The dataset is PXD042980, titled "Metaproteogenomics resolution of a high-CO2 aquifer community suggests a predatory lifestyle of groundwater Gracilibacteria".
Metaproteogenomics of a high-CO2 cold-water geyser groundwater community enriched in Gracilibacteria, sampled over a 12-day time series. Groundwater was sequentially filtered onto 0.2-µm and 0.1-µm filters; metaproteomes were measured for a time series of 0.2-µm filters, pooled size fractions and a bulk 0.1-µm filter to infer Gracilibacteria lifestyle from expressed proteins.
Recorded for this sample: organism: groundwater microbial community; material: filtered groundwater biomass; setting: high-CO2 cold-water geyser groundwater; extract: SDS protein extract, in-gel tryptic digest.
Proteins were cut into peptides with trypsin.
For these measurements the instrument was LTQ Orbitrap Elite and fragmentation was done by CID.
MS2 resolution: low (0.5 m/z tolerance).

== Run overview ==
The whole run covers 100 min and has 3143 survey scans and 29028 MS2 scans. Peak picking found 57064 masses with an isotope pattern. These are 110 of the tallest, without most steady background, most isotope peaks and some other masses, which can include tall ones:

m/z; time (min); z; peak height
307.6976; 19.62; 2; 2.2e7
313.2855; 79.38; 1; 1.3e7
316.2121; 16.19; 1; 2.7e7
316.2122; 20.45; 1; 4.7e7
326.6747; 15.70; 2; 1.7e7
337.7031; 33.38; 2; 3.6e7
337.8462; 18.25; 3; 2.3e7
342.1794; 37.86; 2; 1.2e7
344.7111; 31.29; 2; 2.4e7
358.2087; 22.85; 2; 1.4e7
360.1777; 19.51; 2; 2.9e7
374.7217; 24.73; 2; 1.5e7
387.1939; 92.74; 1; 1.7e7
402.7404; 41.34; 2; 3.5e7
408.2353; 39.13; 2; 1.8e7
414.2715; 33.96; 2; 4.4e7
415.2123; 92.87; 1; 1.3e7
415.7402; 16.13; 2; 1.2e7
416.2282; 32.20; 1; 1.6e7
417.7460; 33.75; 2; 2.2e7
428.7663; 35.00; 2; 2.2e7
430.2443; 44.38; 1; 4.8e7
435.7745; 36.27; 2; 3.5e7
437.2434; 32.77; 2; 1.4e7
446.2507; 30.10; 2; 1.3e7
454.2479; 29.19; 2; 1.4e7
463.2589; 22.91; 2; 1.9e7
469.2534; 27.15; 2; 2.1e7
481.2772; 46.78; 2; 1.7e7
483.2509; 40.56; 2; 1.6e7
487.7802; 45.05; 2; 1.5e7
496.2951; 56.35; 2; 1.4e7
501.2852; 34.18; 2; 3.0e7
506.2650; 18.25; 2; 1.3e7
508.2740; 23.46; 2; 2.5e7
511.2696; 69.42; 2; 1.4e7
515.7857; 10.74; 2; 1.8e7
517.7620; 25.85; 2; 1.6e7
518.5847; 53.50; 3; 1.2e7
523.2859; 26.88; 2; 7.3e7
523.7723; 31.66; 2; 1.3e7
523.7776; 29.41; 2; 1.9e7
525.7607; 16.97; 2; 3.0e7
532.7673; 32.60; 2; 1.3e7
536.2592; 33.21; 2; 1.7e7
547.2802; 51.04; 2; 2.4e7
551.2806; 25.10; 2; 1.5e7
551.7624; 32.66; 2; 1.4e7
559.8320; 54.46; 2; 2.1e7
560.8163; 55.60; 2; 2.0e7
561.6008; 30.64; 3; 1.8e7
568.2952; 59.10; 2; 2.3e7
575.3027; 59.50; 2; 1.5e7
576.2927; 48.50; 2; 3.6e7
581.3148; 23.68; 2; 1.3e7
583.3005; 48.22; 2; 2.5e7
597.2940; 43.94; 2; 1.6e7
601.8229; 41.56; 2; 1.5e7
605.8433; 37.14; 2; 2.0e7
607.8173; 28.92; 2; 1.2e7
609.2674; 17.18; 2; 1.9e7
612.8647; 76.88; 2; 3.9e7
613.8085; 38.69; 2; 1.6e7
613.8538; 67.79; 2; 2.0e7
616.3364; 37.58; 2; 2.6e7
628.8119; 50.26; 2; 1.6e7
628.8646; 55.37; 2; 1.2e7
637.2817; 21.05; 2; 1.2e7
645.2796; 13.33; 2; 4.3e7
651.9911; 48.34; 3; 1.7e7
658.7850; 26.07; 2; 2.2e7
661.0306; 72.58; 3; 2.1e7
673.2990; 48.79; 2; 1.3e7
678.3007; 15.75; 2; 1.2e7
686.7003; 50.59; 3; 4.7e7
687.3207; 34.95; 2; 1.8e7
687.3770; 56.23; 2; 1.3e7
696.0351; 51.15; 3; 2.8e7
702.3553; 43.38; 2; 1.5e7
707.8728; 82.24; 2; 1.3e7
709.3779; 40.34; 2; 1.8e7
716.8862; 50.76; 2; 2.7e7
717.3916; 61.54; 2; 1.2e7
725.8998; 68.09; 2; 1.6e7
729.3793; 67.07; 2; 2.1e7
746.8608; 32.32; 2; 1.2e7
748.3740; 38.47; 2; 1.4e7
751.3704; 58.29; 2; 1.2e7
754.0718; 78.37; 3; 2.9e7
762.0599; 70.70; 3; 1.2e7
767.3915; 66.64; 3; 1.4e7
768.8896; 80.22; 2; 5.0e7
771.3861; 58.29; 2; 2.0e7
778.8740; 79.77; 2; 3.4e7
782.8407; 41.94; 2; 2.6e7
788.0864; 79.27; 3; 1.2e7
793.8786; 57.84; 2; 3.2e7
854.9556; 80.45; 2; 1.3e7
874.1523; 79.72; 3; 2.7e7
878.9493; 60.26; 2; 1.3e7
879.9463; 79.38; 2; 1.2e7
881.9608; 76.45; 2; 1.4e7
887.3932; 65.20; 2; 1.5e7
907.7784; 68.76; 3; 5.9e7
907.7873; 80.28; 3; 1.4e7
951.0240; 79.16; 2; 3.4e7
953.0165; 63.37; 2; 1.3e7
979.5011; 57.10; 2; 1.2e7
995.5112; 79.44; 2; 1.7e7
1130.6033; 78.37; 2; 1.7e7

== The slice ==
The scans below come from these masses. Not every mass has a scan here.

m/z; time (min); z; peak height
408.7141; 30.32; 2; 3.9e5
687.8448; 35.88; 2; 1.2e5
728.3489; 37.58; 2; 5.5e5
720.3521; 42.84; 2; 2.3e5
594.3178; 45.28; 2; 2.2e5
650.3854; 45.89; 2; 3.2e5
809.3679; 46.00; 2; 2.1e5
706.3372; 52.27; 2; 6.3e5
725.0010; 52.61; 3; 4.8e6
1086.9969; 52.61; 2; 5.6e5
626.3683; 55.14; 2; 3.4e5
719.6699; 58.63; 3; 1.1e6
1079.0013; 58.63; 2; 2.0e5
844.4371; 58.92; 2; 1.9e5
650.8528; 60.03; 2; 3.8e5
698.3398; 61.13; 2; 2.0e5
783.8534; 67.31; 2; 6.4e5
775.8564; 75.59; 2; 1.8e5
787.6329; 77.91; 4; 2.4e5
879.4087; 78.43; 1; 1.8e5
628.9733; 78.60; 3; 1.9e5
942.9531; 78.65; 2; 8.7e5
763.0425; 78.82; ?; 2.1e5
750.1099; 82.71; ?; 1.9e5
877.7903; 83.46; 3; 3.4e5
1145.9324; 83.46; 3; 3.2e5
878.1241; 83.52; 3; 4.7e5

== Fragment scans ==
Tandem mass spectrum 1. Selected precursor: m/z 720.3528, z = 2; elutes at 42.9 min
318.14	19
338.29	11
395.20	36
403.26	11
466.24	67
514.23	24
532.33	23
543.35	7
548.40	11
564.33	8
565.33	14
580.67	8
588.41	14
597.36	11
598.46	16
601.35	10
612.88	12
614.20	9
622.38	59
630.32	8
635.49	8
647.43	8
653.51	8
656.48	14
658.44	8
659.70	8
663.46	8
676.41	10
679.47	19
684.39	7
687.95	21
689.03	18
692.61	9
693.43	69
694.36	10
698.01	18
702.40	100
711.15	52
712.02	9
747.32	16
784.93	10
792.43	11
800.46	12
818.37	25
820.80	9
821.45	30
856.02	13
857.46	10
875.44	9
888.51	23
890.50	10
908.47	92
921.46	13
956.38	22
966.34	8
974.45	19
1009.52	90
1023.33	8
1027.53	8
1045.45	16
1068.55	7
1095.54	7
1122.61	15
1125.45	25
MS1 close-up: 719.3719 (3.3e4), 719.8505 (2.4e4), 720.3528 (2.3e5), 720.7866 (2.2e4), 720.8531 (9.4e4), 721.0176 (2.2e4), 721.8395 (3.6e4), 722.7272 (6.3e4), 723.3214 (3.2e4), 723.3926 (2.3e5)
Interpretation: MDALTSQAGVAGYR [very strong, 99%]
Peak identities: 908.47 y9+; 1009.52 y10+; 693.43 y7+; 466.24 y4+; 622.38 y6+; 711.15 precursor-H2O++; 395.20 y3+; 821.45 y8+; 818.37 b8+; 514.23 b5-H2O+; 532.33 b5+; 956.38 b10-H2O+; 318.14 b3+; 974.45 b10+; 747.32 b7+; 1045.45 b11+; 1122.61 y11+; 565.33 y5+; 800.46 b8-H2O+; 403.26 a4+; 597.36 y12++; 338.29 y2+; 694.36 y7+ 13C; 890.50 y9-H2O+; 857.46 b9-H2O+; 601.35 b6-H2O+; 875.44 b9+; 1027.53 b11-H2O+

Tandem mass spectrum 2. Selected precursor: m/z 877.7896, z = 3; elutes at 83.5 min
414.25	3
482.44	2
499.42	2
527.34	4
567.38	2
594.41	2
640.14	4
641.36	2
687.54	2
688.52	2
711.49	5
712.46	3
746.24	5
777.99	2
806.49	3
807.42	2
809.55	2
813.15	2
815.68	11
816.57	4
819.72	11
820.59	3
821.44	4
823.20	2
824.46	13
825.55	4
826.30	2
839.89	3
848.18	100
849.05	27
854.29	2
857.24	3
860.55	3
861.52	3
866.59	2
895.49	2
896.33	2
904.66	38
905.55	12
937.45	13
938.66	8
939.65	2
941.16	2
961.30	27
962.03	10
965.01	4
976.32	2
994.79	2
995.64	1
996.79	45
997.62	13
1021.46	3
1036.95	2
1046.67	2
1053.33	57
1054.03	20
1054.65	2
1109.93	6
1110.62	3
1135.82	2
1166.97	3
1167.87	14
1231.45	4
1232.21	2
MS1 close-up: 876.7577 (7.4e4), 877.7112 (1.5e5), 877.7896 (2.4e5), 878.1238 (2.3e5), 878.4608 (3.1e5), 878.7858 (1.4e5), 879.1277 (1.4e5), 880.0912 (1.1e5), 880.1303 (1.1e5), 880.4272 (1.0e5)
Interpretation: GLQDIIAILGM(ox)DELSEDDKLTVAR [very strong, 99%]
Peak identities: 848.18 y15++; 1053.33 y19++; 996.79 y18++; 904.66 y16++; 961.30 y17++; 937.45 b9+; 824.46 b8+; 819.72 y14++; 711.49 b7+; 640.14 b6+; 825.55 b8+ 13C; 527.34 b5+; 806.49 b8-H2O+; 414.25 b4+; 712.46 b7+ 13C; 567.38 y10++; 1036.95 b19++

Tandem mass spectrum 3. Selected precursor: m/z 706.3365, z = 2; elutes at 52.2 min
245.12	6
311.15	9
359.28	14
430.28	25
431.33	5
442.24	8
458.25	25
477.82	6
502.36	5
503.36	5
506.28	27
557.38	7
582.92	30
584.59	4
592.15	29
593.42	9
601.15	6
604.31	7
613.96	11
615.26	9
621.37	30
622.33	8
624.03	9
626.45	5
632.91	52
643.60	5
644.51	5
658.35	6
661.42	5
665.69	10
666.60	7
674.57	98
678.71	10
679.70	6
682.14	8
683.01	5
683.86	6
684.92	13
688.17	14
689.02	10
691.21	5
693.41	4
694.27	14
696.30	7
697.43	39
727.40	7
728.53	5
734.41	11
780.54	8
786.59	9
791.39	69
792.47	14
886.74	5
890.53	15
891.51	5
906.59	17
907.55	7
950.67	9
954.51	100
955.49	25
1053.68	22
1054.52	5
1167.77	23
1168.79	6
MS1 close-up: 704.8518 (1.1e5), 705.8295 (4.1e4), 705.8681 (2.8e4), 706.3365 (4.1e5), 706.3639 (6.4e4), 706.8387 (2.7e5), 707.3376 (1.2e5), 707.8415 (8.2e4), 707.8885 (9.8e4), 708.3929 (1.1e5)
Interpretation: FPNVYGIDM(ox)PSR [very strong, 99%]
Peak identities: 954.51 y8+; 791.39 y7+; 632.91 y11++; 697.43 precursor-H2O++; 621.37 y5+ or b5+; 506.28 y4+; 458.25 b4+; 955.49 y8+ 13C; 430.28 a4+; 1053.68 y9+ or b9+; 906.59 b8+; 792.47 y7+ 13C; 359.28 y3+ or b3+; 734.41 y6+; 593.42 a5+; 624.03 y11-H2O++; 907.55 b8+ 13C; 477.82 y8++; 661.42 b6-NH3+; 584.59 y10++

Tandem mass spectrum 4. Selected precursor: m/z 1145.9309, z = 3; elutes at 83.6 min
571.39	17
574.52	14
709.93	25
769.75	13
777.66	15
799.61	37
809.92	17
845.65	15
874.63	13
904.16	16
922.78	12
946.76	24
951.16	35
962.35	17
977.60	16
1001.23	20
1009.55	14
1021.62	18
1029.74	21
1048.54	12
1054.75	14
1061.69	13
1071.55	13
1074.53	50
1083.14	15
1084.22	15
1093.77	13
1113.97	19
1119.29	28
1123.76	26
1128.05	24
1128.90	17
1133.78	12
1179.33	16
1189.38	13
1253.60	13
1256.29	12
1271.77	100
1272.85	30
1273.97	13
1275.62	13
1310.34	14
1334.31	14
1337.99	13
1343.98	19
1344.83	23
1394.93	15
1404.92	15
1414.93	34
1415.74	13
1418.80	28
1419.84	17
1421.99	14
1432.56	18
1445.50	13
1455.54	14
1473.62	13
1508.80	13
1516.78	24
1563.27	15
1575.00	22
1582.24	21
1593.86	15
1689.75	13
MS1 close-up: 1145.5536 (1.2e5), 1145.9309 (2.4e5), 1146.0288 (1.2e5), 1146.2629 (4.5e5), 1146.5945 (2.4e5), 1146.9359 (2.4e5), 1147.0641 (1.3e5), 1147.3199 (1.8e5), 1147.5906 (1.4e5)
Interpretation: FPIGISFPAGSGLVAFGAATGVM(ox)PLDM(ox)PESVLVR [strong, 90%]
Peak identities: 1271.77 y11+; 1074.53 b11+ or b23-H2O++; 799.61 y7+; 951.16 b21-H2O++; 1414.93 b15+; 1272.85 y11+ 13C; 1418.80 y12+; 946.76 y8+; 1575.00 y14+; 1582.24 b32++; 1343.98 b14+; 1432.56 b29++; 1419.84 y12+ 13C; 809.92 b17++; 1179.33 b25-H2O++; 1083.14 b23++; 845.65 b18++; 1009.55 b22++; 1310.34 b27-H2O++; 1415.74 b15+ 13C; 1061.69 y9+; 1337.99 y27++; 922.78 b20-H2O++

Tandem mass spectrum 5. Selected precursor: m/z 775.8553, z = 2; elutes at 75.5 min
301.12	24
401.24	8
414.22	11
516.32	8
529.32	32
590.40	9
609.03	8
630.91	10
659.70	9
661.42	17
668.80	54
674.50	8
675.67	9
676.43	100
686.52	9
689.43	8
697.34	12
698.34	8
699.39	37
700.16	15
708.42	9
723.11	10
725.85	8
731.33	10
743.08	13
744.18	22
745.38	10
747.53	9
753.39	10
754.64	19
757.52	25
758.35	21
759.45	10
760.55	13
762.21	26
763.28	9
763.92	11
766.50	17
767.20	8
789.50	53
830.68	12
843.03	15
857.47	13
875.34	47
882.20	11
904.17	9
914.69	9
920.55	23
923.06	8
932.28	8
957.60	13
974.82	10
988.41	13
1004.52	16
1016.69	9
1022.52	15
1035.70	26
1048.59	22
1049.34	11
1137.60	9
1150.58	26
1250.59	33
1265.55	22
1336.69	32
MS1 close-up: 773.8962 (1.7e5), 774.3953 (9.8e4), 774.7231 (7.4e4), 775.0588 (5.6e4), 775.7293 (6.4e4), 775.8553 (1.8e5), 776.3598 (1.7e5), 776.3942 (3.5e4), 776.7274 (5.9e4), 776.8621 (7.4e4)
Interpretation: DVADDDMIFDIGPK [very strong, 99%]
Peak identities: 676.43 y6+; 668.80 y12++; 789.50 y7+; 875.34 b8+; 1250.59 b11+; 1336.69 y12+; 529.32 y5+; 762.21 b7+; 1150.58 y10+; 1035.70 y9+; 301.12 y3+; 920.55 y8+; 1265.55 y11+; 1004.52 b9-H2O+; 1022.52 b9+; 857.47 b8-H2O+; 414.22 y4+; 1137.60 b10+; 763.28 b7+ 13C; 516.32 b5+; 767.20 precursor-H2O++; 401.24 b4+

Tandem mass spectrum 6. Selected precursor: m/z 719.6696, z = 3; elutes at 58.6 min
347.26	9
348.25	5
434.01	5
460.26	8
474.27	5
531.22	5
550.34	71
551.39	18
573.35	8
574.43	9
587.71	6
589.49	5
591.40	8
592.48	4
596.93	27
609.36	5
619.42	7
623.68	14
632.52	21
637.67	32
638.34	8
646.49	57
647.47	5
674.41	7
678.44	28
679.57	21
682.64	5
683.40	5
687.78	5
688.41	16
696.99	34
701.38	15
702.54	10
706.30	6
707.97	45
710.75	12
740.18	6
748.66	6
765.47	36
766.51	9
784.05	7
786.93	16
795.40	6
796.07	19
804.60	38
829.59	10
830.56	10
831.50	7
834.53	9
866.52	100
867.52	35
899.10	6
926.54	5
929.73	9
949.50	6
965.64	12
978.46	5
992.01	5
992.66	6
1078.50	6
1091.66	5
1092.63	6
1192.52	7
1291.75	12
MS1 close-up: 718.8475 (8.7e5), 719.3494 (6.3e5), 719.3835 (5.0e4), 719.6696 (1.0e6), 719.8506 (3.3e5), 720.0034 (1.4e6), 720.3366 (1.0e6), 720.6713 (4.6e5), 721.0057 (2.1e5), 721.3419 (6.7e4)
Interpretation: GGLDFTKDDENVTSQPFMR [very strong, 99%]
Peak identities: 866.52 y7+; 550.34 y4+; 646.49 b12++; 804.60 b15++; 765.47 y6+; 867.52 y7+ 13C; 696.99 b13++; 637.67 b12-H2O++; 678.44 y5+; 596.93 b11++; 551.39 y4+ 13C; 965.64 y8+ or y16++; 1291.75 b12+; 766.51 y6+ 13C; 834.53 b8+ or y14++; 591.40 b6+; 573.35 b6-H2O+; 1192.52 b11+; 784.05 y13++; 949.50 b9+; 1078.50 b10+; 795.40 b15-H2O++; 899.10 y15-H2O++; 992.01 b18++; 926.54 b17++

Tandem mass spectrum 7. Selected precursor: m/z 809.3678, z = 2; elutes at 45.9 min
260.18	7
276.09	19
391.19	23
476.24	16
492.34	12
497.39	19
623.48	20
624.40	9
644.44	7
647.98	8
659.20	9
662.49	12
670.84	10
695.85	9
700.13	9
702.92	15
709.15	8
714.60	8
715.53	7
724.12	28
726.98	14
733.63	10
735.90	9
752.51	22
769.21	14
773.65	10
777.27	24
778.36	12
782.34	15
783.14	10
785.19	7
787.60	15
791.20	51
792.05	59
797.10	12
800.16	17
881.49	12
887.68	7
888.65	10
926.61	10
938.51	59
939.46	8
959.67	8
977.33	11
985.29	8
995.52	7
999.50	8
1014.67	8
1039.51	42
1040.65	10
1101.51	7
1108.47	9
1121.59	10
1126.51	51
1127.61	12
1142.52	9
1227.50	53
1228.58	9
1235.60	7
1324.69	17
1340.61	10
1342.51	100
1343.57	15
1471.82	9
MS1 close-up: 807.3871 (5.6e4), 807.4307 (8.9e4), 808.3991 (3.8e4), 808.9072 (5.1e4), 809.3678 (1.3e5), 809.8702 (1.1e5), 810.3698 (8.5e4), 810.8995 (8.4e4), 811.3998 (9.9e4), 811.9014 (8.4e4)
Interpretation: FQDTSTGEEFSELK [very strong, 99%]
Peak identities: 1342.51 y12+; 938.51 y8+; 1227.50 y11+; 1126.51 y10+; 1039.51 y9+; 391.19 b3+; 752.51 y6+; 623.48 y5+; 276.09 b2+; 1324.69 y12-H2O+; 476.24 y4+; 1343.57 y12+ 13C; 492.34 b4+; 881.49 y7+; 1127.61 y10+ 13C; 977.33 b9-H2O+; 1340.61 b12-H2O+; 1040.65 y9+ 13C; 1228.58 y11+ 13C; 735.90 y13++; 624.40 y5+ 13C; 1108.47 y10-H2O+; 1142.52 b10+; 1471.82 b13+; 939.46 y8+ 13C; 995.52 b9+; 260.18 y2+

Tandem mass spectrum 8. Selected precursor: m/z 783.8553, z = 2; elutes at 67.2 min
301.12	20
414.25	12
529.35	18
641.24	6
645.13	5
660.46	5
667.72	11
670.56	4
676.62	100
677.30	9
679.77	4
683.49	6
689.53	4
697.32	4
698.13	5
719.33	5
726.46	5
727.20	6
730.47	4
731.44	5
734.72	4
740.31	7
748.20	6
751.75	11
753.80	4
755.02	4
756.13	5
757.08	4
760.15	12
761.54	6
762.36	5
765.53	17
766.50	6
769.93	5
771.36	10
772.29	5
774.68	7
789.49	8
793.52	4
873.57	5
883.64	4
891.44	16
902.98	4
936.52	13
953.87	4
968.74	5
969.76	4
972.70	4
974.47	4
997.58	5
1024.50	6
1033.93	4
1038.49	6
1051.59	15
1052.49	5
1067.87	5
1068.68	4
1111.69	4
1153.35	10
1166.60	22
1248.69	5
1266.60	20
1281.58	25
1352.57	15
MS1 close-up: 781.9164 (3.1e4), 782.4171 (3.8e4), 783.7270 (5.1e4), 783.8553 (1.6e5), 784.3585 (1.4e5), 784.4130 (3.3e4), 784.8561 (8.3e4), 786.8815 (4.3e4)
Relative to scan 5, this peptide measures about 16.00 Da heavier. Recurring here: scan 5's y3+, y4+, y5+ and y7+. Moved by the same mass: scan 5's b8+ to 891.44, b9+ to 1038.49, b10+ to 1153.35, b11+ to 1266.60, y8+ to 936.52.
Interpretation: DVADDDM(ox)IFDIGPK [very strong, 99%]
Peak identities: 1281.58 y11+; 1166.60 y10+; 1266.60 b11+; 301.12 y3+; 529.35 y5+; 891.44 b8+; 1352.57 y12+; 1051.59 y9+; 936.52 y8+; 414.25 y4+; 760.15 b7-H2O+; 1153.35 b10+; 677.30 y12++; 789.49 y7+; 1038.49 b9+; 726.46 y13++; 1052.49 y9+ 13C; 1248.69 b11-H2O+

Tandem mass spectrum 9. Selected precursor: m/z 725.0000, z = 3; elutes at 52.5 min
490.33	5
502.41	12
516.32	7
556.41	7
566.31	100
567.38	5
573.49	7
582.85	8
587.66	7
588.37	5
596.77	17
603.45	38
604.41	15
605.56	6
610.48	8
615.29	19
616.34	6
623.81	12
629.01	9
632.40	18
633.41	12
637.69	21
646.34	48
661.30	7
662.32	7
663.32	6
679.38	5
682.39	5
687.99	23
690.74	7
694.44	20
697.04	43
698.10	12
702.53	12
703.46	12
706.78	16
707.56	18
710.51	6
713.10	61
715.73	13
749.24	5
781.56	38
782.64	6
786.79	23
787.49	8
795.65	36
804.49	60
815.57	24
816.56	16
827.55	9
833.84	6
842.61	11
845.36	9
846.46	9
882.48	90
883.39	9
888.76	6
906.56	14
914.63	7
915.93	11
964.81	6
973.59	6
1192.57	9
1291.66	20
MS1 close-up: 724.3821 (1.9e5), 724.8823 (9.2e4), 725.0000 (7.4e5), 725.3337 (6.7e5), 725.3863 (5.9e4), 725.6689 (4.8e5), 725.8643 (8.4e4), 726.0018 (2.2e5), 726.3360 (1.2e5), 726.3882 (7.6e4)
Compared with scan 6, the neutral mass is about 15.99 Da heavier. Shared peaks include that scan's b11+, b11++, b12+, b12++, b13++ and b15++. Shifted by that mass: that scan's y4+ to 566.31, y5+ to 694.44, y6+ to 781.56, y7+ to 882.48.
Interpretation: GGLDFTKDDENVTSQPFM(ox)R [strong, 90%]
Peak identities: 566.31 y4+; 882.48 y7+; 804.49 b15++; 646.34 b12++; 697.04 b13++; 781.56 y6+; 795.65 b15-H2O++; 687.99 b13-H2O++; 694.44 y5+; 1291.66 b12+; 596.77 b11++; 915.93 y15++; 842.61 y14++; 1192.57 b11+; 883.39 y7+ 13C; 782.64 y6+ 13C; 973.59 y16++; 490.33 b5+; 567.38 y4+ 13C

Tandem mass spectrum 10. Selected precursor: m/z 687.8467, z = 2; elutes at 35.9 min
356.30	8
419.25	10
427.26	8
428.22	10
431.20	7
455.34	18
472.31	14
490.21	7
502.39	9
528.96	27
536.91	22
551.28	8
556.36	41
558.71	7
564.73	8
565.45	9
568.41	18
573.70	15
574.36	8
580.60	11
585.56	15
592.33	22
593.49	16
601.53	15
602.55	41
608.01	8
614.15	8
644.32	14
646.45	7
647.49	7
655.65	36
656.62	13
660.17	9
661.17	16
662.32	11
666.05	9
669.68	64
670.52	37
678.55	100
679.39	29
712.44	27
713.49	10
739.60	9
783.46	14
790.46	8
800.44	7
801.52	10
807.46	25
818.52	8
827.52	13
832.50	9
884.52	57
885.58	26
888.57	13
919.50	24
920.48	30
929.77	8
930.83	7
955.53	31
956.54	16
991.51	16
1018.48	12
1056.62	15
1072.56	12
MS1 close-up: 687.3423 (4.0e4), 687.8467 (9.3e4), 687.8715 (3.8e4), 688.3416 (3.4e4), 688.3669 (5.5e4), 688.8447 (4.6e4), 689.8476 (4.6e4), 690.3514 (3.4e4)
Interpretation: GLFTAGDGVGASGHK isolated at M+1 [very strong, 99%]
Peak identities: 678.55 precursor-H2O++; 884.52 y10+; 602.55 y13++; 556.36 y6+; 655.65 y7+; 955.53 y11+; 712.44 y8+; 528.96 y12++; 885.58 y10+ 13C; 956.54 y11+ 13C; 1056.62 y12+; 644.32 b7-H2O+; 472.31 b5-H2O+; 827.52 y9+; 656.62 y7+ 13C; 1072.56 b13-H2O+; 713.49 y8+ 13C; 428.22 y4+; 419.25 b4+; 818.52 b9+; 790.46 a9+; 490.21 b5+; 800.44 b9-H2O+

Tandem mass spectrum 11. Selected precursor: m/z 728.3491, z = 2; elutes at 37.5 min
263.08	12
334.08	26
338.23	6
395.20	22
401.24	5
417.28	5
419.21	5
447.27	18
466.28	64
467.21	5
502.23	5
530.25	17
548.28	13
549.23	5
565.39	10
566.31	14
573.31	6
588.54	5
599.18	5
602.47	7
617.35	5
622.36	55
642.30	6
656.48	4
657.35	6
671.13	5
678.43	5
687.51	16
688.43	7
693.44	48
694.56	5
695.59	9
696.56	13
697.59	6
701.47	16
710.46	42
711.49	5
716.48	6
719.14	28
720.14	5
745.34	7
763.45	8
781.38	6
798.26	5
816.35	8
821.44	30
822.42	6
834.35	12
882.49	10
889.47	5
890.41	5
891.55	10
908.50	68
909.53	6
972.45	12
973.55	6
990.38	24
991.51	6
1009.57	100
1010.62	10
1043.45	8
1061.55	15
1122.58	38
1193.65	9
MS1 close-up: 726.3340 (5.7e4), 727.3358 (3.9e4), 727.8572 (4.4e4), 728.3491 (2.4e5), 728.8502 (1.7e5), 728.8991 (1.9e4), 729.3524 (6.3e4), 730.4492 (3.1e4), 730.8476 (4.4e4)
Against scan 1, this peptide measures about 15.99 Da heavier. Shared peaks include that scan's y4+, y5+, y6+, y7+, y8+, y9+, y10+ and y11+. Moved by the same mass: that scan's b3+ to 334.08, b5+ to 548.28, b7+ to 763.45, b8+ to 834.35, b10+ to 990.38.
Interpretation: M(ox)DALTSQAGVAGYR [very strong, 99%]
Peak identities: 1009.57 y10+; 908.50 y9+; 466.28 y4+; 622.36 y6+; 693.44 y7+; 1122.58 y11+; 821.44 y8+; 719.14 precursor-H2O++; 334.08 b3+; 990.38 b10+; 395.20 y3+; 447.27 b4+; 530.25 b5-H2O+; 1061.55 b11+; 548.28 b5+; 972.45 b10-H2O+; 834.35 b8+; 263.08 b2+; 565.39 y5+; 891.55 b9+ or y9-NH3+; 1010.62 y10+ 13C; 1193.65 y12+; 816.35 b8-H2O+; 1043.45 b11-H2O+; 763.45 b7+; 745.34 b7-H2O+; 909.53 y9+ 13C; 822.42 y8+ 13C; 338.23 y2+; 617.35 b6-H2O+; 694.56 y7+ 13C; 419.21 a4+; 549.23 b5+ 13C; 467.21 y4+ 13C

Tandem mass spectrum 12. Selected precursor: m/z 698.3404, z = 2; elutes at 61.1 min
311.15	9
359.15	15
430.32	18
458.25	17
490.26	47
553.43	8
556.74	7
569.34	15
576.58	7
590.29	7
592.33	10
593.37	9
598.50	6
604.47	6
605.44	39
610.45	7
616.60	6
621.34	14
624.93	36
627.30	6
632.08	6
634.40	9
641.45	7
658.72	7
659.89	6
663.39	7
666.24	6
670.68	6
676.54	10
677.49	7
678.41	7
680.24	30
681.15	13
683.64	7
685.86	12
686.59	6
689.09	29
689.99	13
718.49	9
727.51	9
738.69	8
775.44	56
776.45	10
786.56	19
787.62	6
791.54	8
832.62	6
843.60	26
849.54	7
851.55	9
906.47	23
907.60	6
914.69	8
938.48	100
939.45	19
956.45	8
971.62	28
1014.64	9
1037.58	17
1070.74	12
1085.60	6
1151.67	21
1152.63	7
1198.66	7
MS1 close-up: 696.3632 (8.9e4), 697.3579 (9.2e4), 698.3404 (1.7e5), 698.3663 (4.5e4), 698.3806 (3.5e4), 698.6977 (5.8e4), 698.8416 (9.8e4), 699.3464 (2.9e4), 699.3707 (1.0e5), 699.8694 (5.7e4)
Against scan 3, the neutral mass is about 15.99 Da lighter. Shared peaks include that scan's b4+ and b8+. Moved by the same mass, divided by the ion's charge: scan 3's y4+ to 490.26, y6+ to 718.49, y7+ to 775.44, y8+ to 938.48, y11++ to 624.93.
Interpretation: FPNVYGIDMPSR [very strong, 99%]
Peak identities: 938.48 y8+; 775.44 y7+; 490.26 y4+; 605.44 y5+; 624.93 y11++; 906.47 b8+; 1151.67 y10+; 939.45 y8+ 13C; 430.32 a4+; 458.25 b4+; 1037.58 y9+; 359.15 y3+ or b3+; 621.34 b5+; 776.45 y7+ 13C; 718.49 y6+; 791.54 b7+; 678.41 b6+; 1152.63 y10+ 13C; 907.60 b8+ 13C

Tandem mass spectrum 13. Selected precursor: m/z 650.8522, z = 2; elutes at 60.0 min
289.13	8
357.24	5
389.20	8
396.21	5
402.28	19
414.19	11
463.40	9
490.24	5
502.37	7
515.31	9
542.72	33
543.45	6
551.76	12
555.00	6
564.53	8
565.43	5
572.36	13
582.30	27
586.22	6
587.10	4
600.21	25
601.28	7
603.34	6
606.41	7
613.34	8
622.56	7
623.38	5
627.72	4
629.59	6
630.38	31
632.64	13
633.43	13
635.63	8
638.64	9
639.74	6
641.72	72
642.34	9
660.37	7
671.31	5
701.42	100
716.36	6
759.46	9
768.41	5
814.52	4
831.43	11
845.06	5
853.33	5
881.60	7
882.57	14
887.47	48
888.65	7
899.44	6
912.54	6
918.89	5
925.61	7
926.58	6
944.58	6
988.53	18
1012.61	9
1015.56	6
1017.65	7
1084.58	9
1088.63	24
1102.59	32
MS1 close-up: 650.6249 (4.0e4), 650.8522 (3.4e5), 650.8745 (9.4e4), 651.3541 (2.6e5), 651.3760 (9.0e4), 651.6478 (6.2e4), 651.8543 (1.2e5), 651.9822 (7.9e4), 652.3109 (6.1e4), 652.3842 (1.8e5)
Interpretation: VVNTWADIINR [very strong, 99%]
Peak identities: 701.42 y6+; 641.72 precursor-H2O++; 887.47 y7+; 1102.59 y9+; 630.38 y5+; 582.30 b5-H2O+; 600.21 b5+; 402.28 y3+; 988.53 y8+; 572.36 a5+; 551.76 y9++; 414.19 b4+; 515.31 y4+; 1084.58 y9-H2O+; 1012.61 b9+; 289.13 y2+; 613.34 y5-NH3+; 601.28 b5+ 13C; 888.65 y7+ 13C; 899.44 b8+; 768.41 b7-H2O+; 671.31 b6+; 396.21 b4-H2O+

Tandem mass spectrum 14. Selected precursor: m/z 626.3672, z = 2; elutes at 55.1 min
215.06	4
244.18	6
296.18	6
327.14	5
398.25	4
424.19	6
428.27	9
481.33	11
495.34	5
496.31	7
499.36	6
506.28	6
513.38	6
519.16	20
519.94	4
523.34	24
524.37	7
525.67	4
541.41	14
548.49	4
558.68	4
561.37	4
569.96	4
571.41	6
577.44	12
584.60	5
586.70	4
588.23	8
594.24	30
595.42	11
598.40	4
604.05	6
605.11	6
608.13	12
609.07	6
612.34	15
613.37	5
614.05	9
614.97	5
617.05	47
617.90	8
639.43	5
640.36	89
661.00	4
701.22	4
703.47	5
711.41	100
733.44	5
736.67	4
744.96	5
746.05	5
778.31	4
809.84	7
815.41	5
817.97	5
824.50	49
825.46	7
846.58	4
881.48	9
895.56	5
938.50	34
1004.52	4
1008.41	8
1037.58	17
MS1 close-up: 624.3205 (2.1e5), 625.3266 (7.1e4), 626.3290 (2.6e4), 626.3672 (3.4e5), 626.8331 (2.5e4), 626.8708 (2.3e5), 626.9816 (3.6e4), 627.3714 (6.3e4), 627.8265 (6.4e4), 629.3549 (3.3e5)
Interpretation: ITVNLAPADLPK [very strong, 99%]
Peak identities: 711.41 y7+; 640.36 y6+; 824.50 y8+; 617.05 precursor-H2O++; 938.50 y9+; 594.24 b6-H2O+; 523.34 b5-H2O+; 519.16 y10++; 1037.58 y10+; 612.34 b6+; 541.41 b5+; 595.42 b6-H2O+ 13C; 428.27 b4+; 825.46 y8+ 13C; 244.18 y2+; 296.18 b3-H2O+; 513.38 a5+; 613.37 b6+ 13C; 895.56 b9+; 215.06 b2+

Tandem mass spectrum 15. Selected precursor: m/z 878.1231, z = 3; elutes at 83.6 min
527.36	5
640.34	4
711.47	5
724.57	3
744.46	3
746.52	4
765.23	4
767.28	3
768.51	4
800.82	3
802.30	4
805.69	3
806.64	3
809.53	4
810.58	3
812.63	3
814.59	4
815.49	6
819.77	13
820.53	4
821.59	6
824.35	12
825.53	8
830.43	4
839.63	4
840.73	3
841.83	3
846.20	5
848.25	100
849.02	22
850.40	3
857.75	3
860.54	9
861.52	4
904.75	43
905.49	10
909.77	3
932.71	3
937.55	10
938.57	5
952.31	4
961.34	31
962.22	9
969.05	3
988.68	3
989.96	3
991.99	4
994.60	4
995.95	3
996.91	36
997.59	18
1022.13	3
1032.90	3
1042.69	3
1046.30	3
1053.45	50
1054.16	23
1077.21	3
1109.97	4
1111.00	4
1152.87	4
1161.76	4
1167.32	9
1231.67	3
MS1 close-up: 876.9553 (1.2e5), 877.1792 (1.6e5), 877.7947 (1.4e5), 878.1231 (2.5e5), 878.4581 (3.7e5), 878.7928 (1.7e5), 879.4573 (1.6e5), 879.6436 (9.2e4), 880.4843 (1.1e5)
Interpretation: GLQDIIAILGM(ox)DELSEDDKLTVAR isolated at M+1 [strong, 90%]
Peak identities: 848.25 y15++; 1053.45 y19++; 904.75 y16++; 996.91 y18++; 961.34 y17++; 819.77 y14++; 824.35 b8+; 937.55 b9+; 1167.32 y21++; 825.53 b8+ 13C; 527.36 b5+; 711.47 b7+; 938.57 b9+ 13C; 640.34 b6+; 994.60 b10+

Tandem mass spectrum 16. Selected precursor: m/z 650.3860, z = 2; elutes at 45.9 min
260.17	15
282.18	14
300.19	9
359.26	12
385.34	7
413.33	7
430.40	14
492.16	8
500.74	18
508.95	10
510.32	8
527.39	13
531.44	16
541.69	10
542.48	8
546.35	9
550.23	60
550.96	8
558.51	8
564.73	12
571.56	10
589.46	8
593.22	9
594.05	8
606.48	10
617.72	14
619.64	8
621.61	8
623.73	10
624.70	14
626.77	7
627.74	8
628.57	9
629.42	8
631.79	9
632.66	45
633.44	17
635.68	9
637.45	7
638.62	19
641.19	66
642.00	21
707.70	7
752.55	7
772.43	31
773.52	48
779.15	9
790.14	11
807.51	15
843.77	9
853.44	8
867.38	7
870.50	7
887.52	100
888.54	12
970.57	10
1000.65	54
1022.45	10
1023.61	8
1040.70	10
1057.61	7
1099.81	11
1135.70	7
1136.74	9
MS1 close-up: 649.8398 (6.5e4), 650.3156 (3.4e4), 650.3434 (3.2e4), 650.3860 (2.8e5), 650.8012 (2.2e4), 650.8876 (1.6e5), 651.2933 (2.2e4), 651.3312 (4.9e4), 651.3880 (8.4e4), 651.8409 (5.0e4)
Interpretation: LSVINNQTAVLK [very strong, 99%]
Peak identities: 887.52 y8+; 641.19 precursor-H2O++; 550.23 y10++; 1000.65 y9+; 773.52 y7+; 531.44 y5+; 260.17 y2+; 282.18 b3-H2O+; 430.40 y4+; 527.39 b5+; 359.26 y3+; 888.54 y8+ 13C; 1099.81 y10+; 1040.70 b10+; 1136.74 b11-NH3+; 300.19 b3+; 853.44 b8-NH3+; 510.32 b5-NH3+; 1135.70 b11-H2O+; 385.34 a4+; 752.55 b7-NH3+

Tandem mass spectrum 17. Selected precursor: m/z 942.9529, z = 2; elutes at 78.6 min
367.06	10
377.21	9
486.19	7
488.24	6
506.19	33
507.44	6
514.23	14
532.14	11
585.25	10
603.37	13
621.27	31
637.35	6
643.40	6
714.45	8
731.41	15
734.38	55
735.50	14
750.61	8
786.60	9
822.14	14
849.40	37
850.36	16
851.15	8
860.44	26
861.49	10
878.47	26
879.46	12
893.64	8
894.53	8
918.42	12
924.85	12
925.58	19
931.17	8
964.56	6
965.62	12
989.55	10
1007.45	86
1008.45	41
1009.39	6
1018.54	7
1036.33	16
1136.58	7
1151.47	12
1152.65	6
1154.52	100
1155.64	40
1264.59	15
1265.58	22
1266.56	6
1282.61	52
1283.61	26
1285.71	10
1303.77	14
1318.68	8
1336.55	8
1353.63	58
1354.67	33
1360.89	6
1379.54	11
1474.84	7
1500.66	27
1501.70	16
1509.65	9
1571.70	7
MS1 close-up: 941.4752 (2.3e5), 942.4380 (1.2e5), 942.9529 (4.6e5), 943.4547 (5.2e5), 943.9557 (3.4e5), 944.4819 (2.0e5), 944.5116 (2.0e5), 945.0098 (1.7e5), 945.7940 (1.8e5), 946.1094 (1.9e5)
Interpretation: ELAAFAQFASDLDETTR [very strong, 99%]
Peak identities: 1154.52 y10+; 1007.45 y9+; 1353.63 y12+; 734.38 y6+; 1282.61 y11+; 1008.45 y9+ 13C; 1155.64 y10+ 13C; 849.40 y7+; 1354.67 y12+ 13C; 506.19 y4+; 621.27 y5+; 1500.66 y13+; 1283.61 y11+ 13C; 878.47 b8+; 860.44 b8-H2O+; 1265.58 y11-NH3+; 1501.70 y13+ 13C; 850.36 y7+ 13C; 1264.59 b12+; 731.41 b7+; 735.50 y6+ 13C; 822.14 y15++; 514.23 b5-H2O+; 603.37 b6+; 918.42 y8-H2O+; 879.46 b8+ 13C; 1151.47 b11+; 532.14 b5+; 1379.54 b13+; 585.25 b6-H2O+; 861.49 b8-H2O+ 13C; 367.06 b4-H2O+; 786.60 y14++; 377.21 y3+; 714.45 b7-NH3+; 1336.55 y12-NH3+; 1571.70 y14+; 1136.58 y10-H2O+; 1018.54 b10-H2O+; 488.24 y4-H2O+; 1266.56 y11-NH3+ 13C; 1152.65 b11+ 13C

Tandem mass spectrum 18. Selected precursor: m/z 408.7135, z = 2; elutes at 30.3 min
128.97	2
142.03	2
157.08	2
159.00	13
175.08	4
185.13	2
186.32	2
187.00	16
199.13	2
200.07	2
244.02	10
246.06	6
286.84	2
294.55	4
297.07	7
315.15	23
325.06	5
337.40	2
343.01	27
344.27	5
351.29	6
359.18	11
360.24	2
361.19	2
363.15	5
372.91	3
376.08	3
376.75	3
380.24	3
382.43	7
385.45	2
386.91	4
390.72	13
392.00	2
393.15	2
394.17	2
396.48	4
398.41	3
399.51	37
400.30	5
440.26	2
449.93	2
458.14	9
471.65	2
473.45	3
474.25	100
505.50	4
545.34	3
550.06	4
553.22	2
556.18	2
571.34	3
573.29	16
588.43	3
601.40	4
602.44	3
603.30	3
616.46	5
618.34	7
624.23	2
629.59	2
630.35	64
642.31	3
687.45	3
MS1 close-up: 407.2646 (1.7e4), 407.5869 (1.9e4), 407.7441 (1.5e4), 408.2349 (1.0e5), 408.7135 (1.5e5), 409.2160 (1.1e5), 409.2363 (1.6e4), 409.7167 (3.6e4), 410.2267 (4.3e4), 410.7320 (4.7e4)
Interpretation: N(deam)AGVDLAR [strong, 95%] / GEGVDIAR [very weak, 5%]
The evidence is split between these peptides.
Peak identities (first sequence): 474.25 y4+; 630.35 y6+; 399.51 precursor-H2O++; 343.01 b4+; 315.15 a4+; 573.29 y5+; 187.00 b2+; 159.00 a2+; 359.18 y3+; 244.02 b3+; 458.14 b5+; 246.06 y2+; 325.06 b4-H2O+; 175.08 y1+; 642.31 b7+; 571.34 b6+; 553.22 b6-H2O+; 157.08 y1-H2O+; 360.24 y3+ 13C; 624.23 b7-H2O+

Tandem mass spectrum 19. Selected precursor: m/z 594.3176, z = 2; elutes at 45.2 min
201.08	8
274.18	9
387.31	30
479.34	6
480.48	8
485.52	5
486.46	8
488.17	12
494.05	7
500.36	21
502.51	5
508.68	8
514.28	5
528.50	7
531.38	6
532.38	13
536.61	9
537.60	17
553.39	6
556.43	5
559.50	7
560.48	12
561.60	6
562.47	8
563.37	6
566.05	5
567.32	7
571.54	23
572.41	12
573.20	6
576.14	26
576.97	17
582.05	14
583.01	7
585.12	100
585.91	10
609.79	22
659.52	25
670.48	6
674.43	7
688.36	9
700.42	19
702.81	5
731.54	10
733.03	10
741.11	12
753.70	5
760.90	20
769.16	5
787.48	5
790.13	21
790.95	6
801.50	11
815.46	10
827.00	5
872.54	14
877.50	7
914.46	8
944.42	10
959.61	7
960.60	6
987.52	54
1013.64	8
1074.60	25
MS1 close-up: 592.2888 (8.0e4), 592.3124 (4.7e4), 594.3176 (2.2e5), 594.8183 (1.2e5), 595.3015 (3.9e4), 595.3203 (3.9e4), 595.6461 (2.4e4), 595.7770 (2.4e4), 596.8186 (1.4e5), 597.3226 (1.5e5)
Interpretation: LSDGDEALLVR [very strong, 99%]
Peak identities: 585.12 precursor-H2O++; 987.52 y9+; 387.31 y3+; 1074.60 y10+; 571.54 y5+; 500.36 y4+; 700.42 y6+; 872.54 y8+; 488.17 b5+; 801.50 b8+; 815.46 y7+; 688.36 b7+; 274.18 y2+; 1013.64 b10+; 201.08 b2+; 914.46 b9+; 553.39 y5-H2O+

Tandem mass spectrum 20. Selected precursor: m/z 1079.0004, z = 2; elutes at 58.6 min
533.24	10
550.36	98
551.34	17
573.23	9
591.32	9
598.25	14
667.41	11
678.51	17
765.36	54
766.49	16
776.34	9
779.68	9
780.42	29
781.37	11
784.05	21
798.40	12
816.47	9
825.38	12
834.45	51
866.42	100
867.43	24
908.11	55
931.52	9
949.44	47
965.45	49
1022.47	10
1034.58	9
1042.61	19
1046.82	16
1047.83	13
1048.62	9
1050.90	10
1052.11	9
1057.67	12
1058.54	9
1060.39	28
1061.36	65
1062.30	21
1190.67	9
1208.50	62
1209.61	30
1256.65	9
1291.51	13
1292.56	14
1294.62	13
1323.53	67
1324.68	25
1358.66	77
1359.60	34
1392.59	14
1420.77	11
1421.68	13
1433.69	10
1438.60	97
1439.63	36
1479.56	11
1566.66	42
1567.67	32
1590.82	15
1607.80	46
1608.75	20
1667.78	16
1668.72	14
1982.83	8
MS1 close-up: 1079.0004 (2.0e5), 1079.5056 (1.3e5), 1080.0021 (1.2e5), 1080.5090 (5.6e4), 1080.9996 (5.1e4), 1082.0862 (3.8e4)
The same neutral mass as scan 6, in a different charge state and at about the same time. Recurring here: scan 6's b6+, b9+, b12+, y4+, y5+, y6+, y7+ and y13++.
Interpretation: GGLDFTKDDENVTSQPFMR [very strong, 99%]
Peak identities: 866.42 y7+; 550.36 y4+; 1438.60 y12+; 1323.53 y11+; 1208.50 y10+; 908.11 y15++; 765.36 y6+; 834.45 b8+; 965.45 y8+; 949.44 b9+; 1607.80 b15+; 1566.66 y13+; 1439.63 y12+ 13C; 1567.67 y13+ 13C; 1209.61 y10+ 13C; 1060.39 b10-H2O+; 1324.68 y11+ 13C; 867.43 y7+ 13C; 784.05 y13++; 1608.75 b15+ 13C; 551.34 y4+ 13C; 678.51 y5+; 766.49 y6+ 13C; 1667.78 y14+; 1590.82 b15-NH3+; 1392.59 b13+; 1668.72 y14+ 13C; 1291.51 b12+; 1421.68 y12-NH3+; 1479.56 b14+; 533.24 y4-NH3+; 573.23 b6-H2O+; 591.32 b6+; 816.47 b8-H2O+; 931.52 b9-H2O+; 1982.83 b18+

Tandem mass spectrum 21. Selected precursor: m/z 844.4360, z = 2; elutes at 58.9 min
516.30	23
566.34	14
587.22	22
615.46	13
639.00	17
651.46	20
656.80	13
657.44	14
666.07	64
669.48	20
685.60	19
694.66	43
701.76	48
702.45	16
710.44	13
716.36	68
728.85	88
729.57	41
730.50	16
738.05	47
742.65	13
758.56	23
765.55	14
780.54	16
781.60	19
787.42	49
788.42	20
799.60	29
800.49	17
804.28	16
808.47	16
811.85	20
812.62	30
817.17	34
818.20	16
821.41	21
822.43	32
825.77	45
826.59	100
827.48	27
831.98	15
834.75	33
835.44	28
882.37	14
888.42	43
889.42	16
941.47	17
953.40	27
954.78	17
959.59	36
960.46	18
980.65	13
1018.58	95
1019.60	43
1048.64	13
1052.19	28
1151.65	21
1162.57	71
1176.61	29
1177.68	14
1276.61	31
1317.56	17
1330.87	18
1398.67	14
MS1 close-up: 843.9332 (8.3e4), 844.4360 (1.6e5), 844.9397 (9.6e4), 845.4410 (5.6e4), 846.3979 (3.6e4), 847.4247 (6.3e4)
Interpretation: ALTAEELATAEANLGGR isolated at M+1 [very strong, 99%]
Peak identities: 716.36 y7+; 666.07 y13++; 787.42 y8+; 701.76 y14++; 888.42 y9+; 959.59 y10+; 834.75 precursor-H2O++; 799.60 b8+ or y16-H2O++; 953.40 b10-H2O+; 516.30 y5+; 587.22 y6+ or a6+; 788.42 y8+ 13C; 781.60 b8-H2O+; 960.46 y10+ 13C; 1330.87 y13+; 889.42 y9+ 13C; 808.47 y16++; 1398.67 b14+; 882.37 b9-H2O+; 710.44 b7-H2O+; 615.46 b6+

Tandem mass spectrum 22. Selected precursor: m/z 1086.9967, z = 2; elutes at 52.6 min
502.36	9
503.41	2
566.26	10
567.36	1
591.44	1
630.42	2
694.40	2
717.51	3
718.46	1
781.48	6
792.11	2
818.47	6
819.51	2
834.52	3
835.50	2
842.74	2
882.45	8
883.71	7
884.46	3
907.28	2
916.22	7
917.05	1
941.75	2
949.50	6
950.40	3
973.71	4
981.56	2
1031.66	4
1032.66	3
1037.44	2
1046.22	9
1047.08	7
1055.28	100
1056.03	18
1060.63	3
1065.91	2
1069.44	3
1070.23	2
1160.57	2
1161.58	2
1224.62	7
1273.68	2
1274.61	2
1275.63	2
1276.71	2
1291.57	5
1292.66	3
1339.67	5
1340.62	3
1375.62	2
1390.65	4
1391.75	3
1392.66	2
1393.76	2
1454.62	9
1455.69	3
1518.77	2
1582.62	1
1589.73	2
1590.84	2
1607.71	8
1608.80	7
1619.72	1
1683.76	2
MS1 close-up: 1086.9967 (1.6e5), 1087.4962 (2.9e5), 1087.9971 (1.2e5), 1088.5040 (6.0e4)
The same neutral mass as scan 9, in a different charge state and at about the same time. The peaks in common include scan 9's b12+, y4+, y5+, y6+, y7+ and y16++.
Interpretation: GGLDFTKDDENVTSQPFM(ox)R [very strong, 99%]
Peak identities: 566.26 y4+; 1454.62 y12+; 1607.71 b15+; 882.45 y7+; 1608.80 b15+ 13C; 1224.62 y10+; 949.50 b9+; 781.48 y6+; 1291.57 b12+; 1339.67 y11+; 973.71 y16++; 1340.62 y11+ 13C; 1292.66 b12+ 13C; 1455.69 y12+ 13C; 950.40 b9+ 13C; 834.52 b8+; 1060.63 b10-H2O+; 1589.73 b15-H2O+; 694.40 y5+; 981.56 y8+; 567.36 y4+ 13C

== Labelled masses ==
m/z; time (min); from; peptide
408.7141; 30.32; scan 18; N(deam)AGVDLAR
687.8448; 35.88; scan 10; GLFTAGDGVGASGHK isolated at M+1
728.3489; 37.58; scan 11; M(ox)DALTSQAGVAGYR
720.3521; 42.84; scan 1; MDALTSQAGVAGYR
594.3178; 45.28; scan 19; LSDGDEALLVR
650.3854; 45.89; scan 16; LSVINNQTAVLK
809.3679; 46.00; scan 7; FQDTSTGEEFSELK
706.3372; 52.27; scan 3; FPNVYGIDM(ox)PSR
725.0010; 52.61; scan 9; GGLDFTKDDENVTSQPFM(ox)R
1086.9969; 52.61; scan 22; GGLDFTKDDENVTSQPFM(ox)R
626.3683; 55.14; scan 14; ITVNLAPADLPK
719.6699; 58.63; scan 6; GGLDFTKDDENVTSQPFMR
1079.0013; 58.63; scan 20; GGLDFTKDDENVTSQPFMR
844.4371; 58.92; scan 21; ALTAEELATAEANLGGR isolated at M+1
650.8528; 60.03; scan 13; VVNTWADIINR
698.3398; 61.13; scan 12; FPNVYGIDMPSR
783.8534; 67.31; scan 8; DVADDDM(ox)IFDIGPK
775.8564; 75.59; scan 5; DVADDDMIFDIGPK
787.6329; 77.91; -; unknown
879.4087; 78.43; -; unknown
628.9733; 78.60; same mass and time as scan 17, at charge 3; ELAAFAQFASDLDETTR
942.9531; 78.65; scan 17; ELAAFAQFASDLDETTR
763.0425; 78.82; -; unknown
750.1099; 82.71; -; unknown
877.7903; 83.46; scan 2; GLQDIIAILGM(ox)DELSEDDKLTVAR
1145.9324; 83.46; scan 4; FPIGISFPAGSGLVAFGAATGVM(ox)PLDM(ox)PESVLVR
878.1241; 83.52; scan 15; GLQDIIAILGM(ox)DELSEDDKLTVAR isolated at M+1